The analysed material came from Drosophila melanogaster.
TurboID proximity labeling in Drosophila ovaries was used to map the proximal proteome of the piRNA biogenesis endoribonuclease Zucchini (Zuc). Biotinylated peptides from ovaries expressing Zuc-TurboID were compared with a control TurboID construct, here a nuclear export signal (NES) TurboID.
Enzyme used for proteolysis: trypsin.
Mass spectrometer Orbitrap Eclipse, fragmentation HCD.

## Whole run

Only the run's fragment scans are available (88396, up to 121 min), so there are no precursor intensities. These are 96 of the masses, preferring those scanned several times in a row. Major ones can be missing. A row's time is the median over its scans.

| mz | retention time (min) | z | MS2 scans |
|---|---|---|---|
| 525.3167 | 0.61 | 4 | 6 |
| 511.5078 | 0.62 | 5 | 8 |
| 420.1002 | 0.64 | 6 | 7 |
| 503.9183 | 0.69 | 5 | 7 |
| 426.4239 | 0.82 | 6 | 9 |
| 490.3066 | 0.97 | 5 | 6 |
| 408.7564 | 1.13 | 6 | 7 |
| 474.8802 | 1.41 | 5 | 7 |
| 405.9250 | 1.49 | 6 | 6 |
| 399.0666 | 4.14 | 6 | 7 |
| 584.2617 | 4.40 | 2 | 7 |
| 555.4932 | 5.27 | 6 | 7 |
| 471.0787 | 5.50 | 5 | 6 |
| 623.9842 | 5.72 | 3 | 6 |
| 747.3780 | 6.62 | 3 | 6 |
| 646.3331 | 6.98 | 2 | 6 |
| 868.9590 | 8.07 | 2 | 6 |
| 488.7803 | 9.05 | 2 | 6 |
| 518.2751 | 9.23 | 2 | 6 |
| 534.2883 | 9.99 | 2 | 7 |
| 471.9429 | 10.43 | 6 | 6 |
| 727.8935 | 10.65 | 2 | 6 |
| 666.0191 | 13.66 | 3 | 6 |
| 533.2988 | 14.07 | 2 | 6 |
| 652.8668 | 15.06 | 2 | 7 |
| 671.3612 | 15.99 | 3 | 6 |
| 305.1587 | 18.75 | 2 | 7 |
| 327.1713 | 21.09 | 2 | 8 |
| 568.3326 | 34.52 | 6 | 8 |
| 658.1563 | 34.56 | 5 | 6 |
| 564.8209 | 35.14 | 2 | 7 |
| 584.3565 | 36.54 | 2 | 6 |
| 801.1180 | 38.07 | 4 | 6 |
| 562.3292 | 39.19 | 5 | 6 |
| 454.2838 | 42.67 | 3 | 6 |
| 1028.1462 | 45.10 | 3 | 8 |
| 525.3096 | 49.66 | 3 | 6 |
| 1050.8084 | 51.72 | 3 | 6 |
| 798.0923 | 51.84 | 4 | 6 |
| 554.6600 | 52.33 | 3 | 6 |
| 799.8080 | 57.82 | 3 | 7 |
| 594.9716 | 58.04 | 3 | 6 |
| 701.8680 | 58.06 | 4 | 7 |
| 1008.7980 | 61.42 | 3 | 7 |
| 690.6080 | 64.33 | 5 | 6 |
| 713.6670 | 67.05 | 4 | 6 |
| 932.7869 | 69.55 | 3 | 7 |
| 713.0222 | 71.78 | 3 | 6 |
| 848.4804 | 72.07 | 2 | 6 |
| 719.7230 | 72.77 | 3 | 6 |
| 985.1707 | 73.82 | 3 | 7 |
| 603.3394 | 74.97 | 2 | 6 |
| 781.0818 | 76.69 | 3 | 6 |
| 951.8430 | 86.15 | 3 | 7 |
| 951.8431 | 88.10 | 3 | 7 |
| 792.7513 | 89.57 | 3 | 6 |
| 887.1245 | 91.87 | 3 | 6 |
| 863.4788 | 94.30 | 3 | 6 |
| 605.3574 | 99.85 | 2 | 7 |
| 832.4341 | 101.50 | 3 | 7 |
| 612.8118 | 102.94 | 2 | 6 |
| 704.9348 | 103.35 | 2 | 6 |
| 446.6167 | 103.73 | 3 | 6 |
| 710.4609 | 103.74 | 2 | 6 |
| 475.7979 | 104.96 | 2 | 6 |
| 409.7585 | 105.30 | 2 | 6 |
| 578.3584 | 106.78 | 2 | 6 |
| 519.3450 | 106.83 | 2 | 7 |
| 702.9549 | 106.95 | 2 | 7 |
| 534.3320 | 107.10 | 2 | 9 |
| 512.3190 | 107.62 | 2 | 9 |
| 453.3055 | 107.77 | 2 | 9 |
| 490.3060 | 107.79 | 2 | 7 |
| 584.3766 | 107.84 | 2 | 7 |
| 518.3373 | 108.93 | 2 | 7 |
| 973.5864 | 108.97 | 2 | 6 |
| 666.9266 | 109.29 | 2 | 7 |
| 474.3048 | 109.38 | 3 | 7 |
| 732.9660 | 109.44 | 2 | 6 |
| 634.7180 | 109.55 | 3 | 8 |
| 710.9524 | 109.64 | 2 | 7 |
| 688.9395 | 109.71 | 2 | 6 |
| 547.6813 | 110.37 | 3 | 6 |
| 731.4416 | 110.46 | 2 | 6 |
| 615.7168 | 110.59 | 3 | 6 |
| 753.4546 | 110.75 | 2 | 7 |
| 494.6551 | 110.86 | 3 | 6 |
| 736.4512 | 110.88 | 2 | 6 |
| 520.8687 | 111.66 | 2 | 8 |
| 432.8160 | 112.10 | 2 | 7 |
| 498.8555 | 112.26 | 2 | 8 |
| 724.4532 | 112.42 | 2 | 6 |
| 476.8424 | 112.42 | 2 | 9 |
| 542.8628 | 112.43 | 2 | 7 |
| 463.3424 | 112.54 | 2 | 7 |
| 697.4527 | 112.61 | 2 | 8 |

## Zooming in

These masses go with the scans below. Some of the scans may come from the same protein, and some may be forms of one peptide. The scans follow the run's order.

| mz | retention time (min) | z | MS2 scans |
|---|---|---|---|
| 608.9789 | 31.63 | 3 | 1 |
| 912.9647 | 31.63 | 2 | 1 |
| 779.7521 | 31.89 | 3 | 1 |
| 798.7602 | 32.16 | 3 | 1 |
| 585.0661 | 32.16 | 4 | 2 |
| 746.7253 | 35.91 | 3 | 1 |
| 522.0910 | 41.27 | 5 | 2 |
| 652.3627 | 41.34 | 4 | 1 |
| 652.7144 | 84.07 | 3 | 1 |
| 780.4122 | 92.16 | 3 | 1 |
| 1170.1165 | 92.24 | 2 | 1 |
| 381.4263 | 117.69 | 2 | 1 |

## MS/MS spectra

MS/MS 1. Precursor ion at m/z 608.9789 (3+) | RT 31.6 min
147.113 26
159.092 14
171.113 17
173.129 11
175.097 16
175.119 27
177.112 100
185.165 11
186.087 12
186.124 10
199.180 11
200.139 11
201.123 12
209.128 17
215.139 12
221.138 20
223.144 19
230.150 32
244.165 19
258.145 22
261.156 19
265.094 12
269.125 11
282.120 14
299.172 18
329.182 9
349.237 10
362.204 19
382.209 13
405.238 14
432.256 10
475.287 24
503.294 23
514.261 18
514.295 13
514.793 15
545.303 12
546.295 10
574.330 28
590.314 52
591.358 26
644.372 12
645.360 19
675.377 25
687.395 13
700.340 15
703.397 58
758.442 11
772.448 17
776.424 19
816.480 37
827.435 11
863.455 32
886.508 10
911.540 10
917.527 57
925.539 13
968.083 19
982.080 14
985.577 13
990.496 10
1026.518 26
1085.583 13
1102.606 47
Leading candidate: [+57.0215]-TVAGGAWVYSTTAAASVR
Confidence in the match: 65%
Protein: Large ribosomal subunit protein eL43 (RpL37A, Q9VMU4), if the peptide is right
Peak annotations:
159.092,Imm-W
175.119,y1
186.087,internal AGG
230.150,a2
258.145,b2
329.182,b3
432.256,y4
503.294,y5
514.261,b6
574.330,y6
675.377,y7
700.340,b7
776.424,y8
863.455,y9
1026.518,y10

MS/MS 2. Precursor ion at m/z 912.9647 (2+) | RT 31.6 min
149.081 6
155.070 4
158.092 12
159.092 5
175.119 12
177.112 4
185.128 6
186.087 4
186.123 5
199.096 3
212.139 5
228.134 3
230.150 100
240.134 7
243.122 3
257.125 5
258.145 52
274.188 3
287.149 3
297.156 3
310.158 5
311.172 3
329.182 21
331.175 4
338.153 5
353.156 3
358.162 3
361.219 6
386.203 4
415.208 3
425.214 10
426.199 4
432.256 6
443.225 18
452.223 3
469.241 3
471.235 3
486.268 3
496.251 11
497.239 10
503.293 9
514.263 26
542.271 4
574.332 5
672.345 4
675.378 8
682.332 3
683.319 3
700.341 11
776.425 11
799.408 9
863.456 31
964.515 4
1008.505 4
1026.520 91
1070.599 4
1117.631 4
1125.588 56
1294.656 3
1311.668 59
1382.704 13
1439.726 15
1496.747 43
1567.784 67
Leading candidate: unassigned

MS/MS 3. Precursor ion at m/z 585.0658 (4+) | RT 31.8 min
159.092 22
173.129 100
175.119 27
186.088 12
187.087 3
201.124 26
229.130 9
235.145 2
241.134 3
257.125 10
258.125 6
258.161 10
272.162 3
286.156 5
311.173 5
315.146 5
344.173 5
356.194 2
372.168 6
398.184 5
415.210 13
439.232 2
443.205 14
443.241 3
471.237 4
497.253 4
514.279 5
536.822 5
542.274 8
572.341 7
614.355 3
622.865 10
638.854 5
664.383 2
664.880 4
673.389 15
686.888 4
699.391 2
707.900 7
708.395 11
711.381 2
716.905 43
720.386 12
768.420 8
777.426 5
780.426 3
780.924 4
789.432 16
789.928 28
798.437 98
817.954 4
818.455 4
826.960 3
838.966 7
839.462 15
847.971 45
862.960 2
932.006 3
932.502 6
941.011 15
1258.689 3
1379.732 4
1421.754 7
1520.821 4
Leading candidate: TVAGGAWVYSTTAAASVRSAVRR
Confidence in the match: 99%
Protein: Large ribosomal subunit protein eL43 (RpL37A, Q9VMU4)
Peak annotations:
159.092,Imm-W
173.129,a2
175.119,y1
186.088,internal AGG
201.124,b2
257.125,internal AGGA
258.125,internal AW
258.161,internal WV-CO
272.162,b3
286.156,internal WV
311.173,b4-H2O
315.146,internal GAW
372.168,internal GGAW
439.232,b6-H2O
536.822,y10++
572.341,y11++
614.355,y12-NH3++
622.865,y12++
664.383,y13-H2O++
664.880,y13-NH3++
673.389,y13++
707.900,y14-H2O++
708.395,y14-NH3++
716.905,y14++
789.432,y15-H2O++
789.928,y15-NH3++
798.437,y15++
838.966,y16-H2O++
839.462,y16-NH3++
847.971,y16++
932.006,y17-H2O++
932.502,y17-NH3++
941.011,y17++

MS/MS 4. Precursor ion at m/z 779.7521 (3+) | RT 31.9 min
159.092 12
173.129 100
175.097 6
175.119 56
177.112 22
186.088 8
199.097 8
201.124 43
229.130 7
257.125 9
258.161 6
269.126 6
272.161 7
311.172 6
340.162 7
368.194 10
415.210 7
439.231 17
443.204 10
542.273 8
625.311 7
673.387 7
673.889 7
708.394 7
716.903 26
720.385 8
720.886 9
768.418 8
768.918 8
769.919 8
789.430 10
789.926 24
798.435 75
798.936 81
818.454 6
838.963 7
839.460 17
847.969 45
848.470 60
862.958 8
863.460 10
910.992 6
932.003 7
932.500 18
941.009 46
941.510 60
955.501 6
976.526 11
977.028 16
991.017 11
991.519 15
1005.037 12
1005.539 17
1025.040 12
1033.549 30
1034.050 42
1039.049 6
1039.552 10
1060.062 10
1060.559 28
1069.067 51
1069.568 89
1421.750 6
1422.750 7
The same neutral mass as scan 3, at another charge and at about the same time. Recurring here: scan 3's b2, b3, y1, y13++, y14++, y15++, y16++ and y17++.
Leading candidate: TVAGGAWVYSTTAAASVRSAVRR
Confidence in the match: 90%
Protein: Large ribosomal subunit protein eL43 (RpL37A, Q9VMU4)
Peak annotations:
159.092,Imm-W
173.129,a2
175.119,y1
186.088,internal AGG
201.124,b2
257.125,internal AGGA
272.161,b3
311.172,b4-H2O
368.194,b5-H2O
439.231,b6-H2O
625.311,b7-H2O
673.387,y13++
673.889,y13++ M+1
708.394,y14-NH3++
716.903,y14++
789.430,y15-H2O++
789.926,y15-NH3++
798.435,y15++
798.936,y15++ M+1
838.963,y16-H2O++
839.460,y16-NH3++
847.969,y16++
848.470,y16++ M+1
932.003,y17-H2O++
932.500,y17-NH3++
941.009,y17++
941.510,y17++ M+1
976.526,y18++
977.028,y18++ M+1
1005.037,y19++
1005.539,y19++ M+1
1025.040,y20-NH3++
1033.549,y20++
1034.050,y20++ M+1
1060.062,y21-H2O++
1060.559,y21-NH3++
1069.067,y21++
1069.568,y21++ M+1

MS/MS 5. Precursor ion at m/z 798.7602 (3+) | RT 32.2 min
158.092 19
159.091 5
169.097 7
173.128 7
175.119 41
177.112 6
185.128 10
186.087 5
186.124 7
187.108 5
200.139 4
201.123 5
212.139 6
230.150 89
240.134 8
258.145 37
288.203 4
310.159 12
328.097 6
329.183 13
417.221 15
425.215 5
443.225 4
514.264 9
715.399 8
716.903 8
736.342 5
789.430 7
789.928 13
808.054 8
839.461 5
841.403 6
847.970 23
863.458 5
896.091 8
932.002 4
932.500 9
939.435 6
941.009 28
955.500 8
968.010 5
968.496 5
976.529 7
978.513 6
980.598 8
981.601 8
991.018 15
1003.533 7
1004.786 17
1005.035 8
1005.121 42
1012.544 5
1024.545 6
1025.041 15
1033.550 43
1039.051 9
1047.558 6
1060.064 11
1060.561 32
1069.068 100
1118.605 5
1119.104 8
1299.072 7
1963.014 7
Leading candidate: [+57.0215]-TVAGGAWVYSTTAAASVRSAVRR
Confidence in the match: 40%
Protein: Large ribosomal subunit protein eL43 (RpL37A, Q9VMU4), if the peptide is right
Peak annotations:
158.092,y1-NH3
159.091,Imm-W
169.097,internal SV-H2O
175.119,y1
186.087,internal AGG
187.108,internal SV
230.150,a2
240.134,b2-H2O
258.145,b2
329.183,b3
425.215,b5-H2O
443.225,b5
514.264,b6
716.903,y14++
789.430,y15-H2O++
789.928,y15-NH3++
839.461,y16-NH3++
847.970,y16++
932.002,y17-H2O++
932.500,y17-NH3++
941.009,y17++
968.010,y18-NH3++
976.529,y18++
1005.035,y19++
1024.545,y20-H2O++
1025.041,y20-NH3++
1033.550,y20++
1060.064,y21-H2O++
1060.561,y21-NH3++
1069.068,y21++
1118.605,y22++
1119.104,y22++ M+1

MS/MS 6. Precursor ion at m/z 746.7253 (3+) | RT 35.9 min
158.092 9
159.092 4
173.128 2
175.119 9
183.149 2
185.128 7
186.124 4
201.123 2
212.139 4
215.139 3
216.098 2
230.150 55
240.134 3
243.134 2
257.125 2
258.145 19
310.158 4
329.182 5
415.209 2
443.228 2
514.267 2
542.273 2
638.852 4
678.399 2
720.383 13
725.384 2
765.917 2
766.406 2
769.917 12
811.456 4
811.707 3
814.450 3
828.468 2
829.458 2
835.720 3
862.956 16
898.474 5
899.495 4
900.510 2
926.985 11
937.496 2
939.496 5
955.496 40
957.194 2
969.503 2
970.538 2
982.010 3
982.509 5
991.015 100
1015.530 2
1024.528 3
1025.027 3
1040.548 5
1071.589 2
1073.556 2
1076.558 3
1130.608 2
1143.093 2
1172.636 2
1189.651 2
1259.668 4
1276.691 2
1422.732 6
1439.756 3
Relative to scan 4, the neutral mass is about 99.08 Da lighter. The peaks in common include that scan's y1. Moved by the same mass, divided by the ion's charge: scan 4's y18++ to 926.985, y19++ to 955.496.
Leading candidate: [+57.0215]-TVAGGAWVYSTTAAASVRSAVR
Confidence in the match: 85%
Protein: Large ribosomal subunit protein eL43 (RpL37A, Q9VMU4)
Peak annotations:
158.092,y1-NH3
159.092,Imm-W
175.119,y1
230.150,a2
240.134,b2-H2O
257.125,internal AGGA
258.145,b2
329.182,b3
443.228,b5
638.852,y13++
720.383,y14++
769.917,y15++
828.468,y8-NH3
862.956,y16++
898.474,y17++
926.985,y18++
955.496,y19++
970.538,y10-NH3
982.010,y20-H2O++
982.509,y20-NH3++
991.015,y20++
1040.548,y21++
1071.589,y11-NH3
1172.636,y12-NH3
1259.668,y13-NH3
1276.691,y13
1422.732,y14-NH3
1439.756,y14

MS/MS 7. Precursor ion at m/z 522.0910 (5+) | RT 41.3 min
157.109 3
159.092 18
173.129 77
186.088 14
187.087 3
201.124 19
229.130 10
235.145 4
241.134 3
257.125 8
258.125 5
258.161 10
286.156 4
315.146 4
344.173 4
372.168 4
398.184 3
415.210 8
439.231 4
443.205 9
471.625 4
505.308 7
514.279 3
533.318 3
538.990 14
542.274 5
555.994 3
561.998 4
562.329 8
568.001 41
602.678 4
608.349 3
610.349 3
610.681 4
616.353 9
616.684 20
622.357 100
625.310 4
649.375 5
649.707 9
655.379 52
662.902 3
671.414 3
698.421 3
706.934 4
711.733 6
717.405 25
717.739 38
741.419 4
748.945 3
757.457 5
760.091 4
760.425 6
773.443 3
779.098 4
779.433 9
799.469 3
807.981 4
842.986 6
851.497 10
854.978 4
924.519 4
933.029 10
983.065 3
Against scan 4, the neutral mass is about 269.18 Da heavier. The peaks in common include scan 4's b2. Moved by the same mass, divided by the ion's charge: scan 4's y13++ to 807.981 (y15++ here), y14++ to 851.497 (y16++ here), y15++ to 933.029 (y17++ here).
Leading candidate: TVAGGAWVYSTTAAASVRSAVRRLR
Confidence in the match: 90%
Protein: Large ribosomal subunit protein eL43 (RpL37A, Q9VMU4)
Peak annotations:
157.109,y1-H2O
159.092,Imm-W
173.129,a2
186.088,internal AGG
201.124,b2
257.125,internal AGGA
258.125,internal AW
258.161,internal WV-CO
286.156,internal WV
315.146,internal GAW
372.168,internal GGAW
439.231,b6-H2O
471.625,y13+++
505.308,y14+++
538.990,y15+++
568.001,y16+++
622.357,y17+++
625.310,b7-H2O
655.379,y18+++
662.902,y12-NH3++
671.414,y12++
698.421,y13-NH3++
706.934,y13++
717.405,y19+++
717.739,y19+++ M+1
748.945,y14-NH3++
757.457,y14++
760.091,y21+++
760.425,y21+++ M+1
779.098,y22+++
779.433,y22+++ M+1
799.469,y15-NH3++
807.981,y15++
842.986,y16-NH3++
851.497,y16++
924.519,y17-NH3++
933.029,y17++

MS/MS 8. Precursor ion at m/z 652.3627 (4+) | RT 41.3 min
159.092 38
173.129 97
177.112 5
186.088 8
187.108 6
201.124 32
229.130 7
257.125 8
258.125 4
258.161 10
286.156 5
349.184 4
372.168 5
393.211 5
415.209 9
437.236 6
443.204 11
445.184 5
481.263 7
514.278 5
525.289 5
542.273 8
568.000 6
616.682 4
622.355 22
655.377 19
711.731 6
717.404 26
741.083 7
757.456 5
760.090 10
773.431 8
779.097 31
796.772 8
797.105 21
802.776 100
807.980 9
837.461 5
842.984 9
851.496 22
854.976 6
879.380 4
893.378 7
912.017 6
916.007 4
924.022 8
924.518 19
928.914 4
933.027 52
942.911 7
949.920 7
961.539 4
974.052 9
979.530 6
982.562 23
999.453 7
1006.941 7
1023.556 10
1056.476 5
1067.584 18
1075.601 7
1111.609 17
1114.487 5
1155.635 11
Same neutral mass as scan 7, in a different charge state and at about the same time. The peaks in common include that scan's y16++, y16+++, y17++, y17+++, y18+++, y19+++, y21+++ and y22+++.
Leading candidate: TVAGGAWVYSTTAAASVRSAVRRLR
Confidence in the match: 90%
Protein: Large ribosomal subunit protein eL43 (RpL37A, Q9VMU4)
Peak annotations:
159.092,Imm-W
173.129,a2
186.088,internal AGG
187.108,internal SV
201.124,b2
257.125,internal AGGA
258.125,internal AW
258.161,internal WV-CO
286.156,internal WV
372.168,internal GGAW
568.000,y16+++
622.355,y17+++
655.377,y18+++
717.404,y19+++
741.083,y20+++
757.456,y14++
760.090,y21+++
779.097,y22+++
802.776,y23+++
807.980,y15++
842.984,y16-NH3++
851.496,y16++
924.022,y17-H2O++
924.518,y17-NH3++
933.027,y17++
974.052,y18-NH3++
982.562,y18++
1075.601,y19++

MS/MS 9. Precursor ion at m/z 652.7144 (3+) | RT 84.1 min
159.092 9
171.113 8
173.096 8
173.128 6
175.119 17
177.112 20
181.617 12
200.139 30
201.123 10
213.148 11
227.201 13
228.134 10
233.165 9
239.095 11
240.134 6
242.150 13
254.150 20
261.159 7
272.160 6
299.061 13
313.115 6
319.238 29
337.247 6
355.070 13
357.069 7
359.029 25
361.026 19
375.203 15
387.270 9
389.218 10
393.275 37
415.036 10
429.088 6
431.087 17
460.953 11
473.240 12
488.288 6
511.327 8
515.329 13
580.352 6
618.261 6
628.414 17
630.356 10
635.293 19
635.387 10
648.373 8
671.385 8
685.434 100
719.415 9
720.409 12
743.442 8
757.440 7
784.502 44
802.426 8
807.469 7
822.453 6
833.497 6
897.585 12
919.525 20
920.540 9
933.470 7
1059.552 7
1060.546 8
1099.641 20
Leading candidate: NLFLQLQSDLVGIQVLR
Confidence in the match: 99%
Protein: glycerol kinase (Gk1, Q9W0U0)
Peak annotations:
175.119,y1
200.139,a2
228.134,b2
375.203,b3
387.270,y3
389.218,internal FLQ
488.288,b4
515.329,y4
628.414,y5
685.434,y6
784.502,y7
897.585,y8
1059.552,b9
1060.546,b9 M+1
1099.641,y10

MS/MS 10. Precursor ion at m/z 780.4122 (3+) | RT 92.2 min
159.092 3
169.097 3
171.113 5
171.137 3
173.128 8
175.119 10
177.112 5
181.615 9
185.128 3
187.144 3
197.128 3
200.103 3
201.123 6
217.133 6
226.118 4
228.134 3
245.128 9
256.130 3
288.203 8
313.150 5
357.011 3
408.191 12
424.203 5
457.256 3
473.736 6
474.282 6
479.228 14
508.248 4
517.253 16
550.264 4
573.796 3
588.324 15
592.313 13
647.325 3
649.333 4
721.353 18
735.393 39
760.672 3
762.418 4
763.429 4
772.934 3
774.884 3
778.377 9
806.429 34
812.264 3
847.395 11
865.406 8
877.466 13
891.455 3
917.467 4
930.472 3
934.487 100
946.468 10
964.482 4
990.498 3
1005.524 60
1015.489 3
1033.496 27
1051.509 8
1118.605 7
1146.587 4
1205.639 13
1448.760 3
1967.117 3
Leading candidate: AVPFYALEGSVSIAGAAFNWLR
Confidence in the match: 99%
Protein: glycerol kinase (Gk1, Q9W0U0)
Peak annotations:
159.092,Imm-W
171.113,b2
173.128,internal SI-CO
175.119,y1
185.128,internal AL
197.128,internal VP
200.103,internal AGA
201.123,internal SI
217.133,internal PF-CO
245.128,internal PF
288.203,y2
408.191,internal PFY
457.256,y3-NH3
474.282,y3
479.228,internal PFYA
588.324,y4
592.313,internal PFYAL
649.333,b6
721.353,internal PFYALE
735.393,y5
762.418,b7
806.429,y6
877.466,y7
891.455,b8
917.467,y8-NH3
930.472,b9-H2O
934.487,y8
1005.524,y9
1118.605,y10
1205.639,y11
1448.760,y14

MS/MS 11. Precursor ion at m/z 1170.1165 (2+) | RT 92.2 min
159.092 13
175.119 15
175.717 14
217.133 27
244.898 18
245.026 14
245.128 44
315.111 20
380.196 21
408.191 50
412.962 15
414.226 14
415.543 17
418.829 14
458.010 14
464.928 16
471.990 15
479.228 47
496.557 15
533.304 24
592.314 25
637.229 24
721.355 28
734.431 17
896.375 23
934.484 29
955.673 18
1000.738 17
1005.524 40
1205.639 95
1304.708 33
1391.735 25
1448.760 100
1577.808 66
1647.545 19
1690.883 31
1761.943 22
Same neutral mass as scan 10, at another charge and at about the same time. The peaks in common include that scan's y1, y8, y9, y11 and y14.
Leading candidate: AVPFYALEGSVSIAGAAFNWLR
Confidence in the match: 90%
Protein: glycerol kinase (Gk1, Q9W0U0)
Peak annotations:
159.092,Imm-W
175.119,y1
217.133,internal PF-CO
245.128,internal PF
408.191,internal PFY
479.228,internal PFYA
592.314,internal PFYAL
721.355,internal PFYALE
934.484,y8
1005.524,y9
1205.639,y11
1304.708,y12
1391.735,y13
1448.760,y14
1577.808,y15
1690.883,y16

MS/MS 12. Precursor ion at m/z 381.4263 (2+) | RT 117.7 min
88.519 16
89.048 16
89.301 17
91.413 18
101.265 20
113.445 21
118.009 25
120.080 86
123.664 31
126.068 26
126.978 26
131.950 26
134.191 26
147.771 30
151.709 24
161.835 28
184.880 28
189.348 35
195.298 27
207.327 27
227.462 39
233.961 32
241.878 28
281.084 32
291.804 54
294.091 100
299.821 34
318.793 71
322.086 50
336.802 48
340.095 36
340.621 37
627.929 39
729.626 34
Leading candidate: no confident match

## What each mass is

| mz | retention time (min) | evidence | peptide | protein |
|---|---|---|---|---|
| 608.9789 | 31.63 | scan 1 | [+57.0215]-TVAGGAWVYSTTAAASVR (uncertain) | RpL37A, if the peptide is right |
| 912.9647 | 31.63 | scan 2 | not assigned | - |
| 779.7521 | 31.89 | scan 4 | TVAGGAWVYSTTAAASVRSAVRR | RpL37A |
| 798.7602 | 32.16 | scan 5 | [+57.0215]-TVAGGAWVYSTTAAASVRSAVRR (only a guess) | RpL37A, if the peptide is right |
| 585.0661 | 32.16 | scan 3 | TVAGGAWVYSTTAAASVRSAVRR | RpL37A |
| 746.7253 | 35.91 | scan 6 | [+57.0215]-TVAGGAWVYSTTAAASVRSAVR | RpL37A |
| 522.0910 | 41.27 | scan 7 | TVAGGAWVYSTTAAASVRSAVRRLR | RpL37A |
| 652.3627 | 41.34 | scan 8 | TVAGGAWVYSTTAAASVRSAVRRLR | RpL37A |
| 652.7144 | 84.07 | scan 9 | NLFLQLQSDLVGIQVLR | Gk1 |
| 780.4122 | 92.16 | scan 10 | AVPFYALEGSVSIAGAAFNWLR | Gk1 |
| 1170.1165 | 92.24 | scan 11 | AVPFYALEGSVSIAGAAFNWLR | Gk1 |
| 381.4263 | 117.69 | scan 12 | not assigned | - |

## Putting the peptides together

- Scans 3, 4, 6, 7 and 8: 3 peptides of Large ribosomal subunit protein eL43 (RpL37A, Q9VMU4). These scans cover residues 63-87 of its 92 residues. Scans 1 and 5 may belong here too.
- Scans 9, 10 and 11: 2 peptides of glycerol kinase (Gk1, Q9W0U0). These scans cover residues 322-343 and 442-458 of its 538 residues.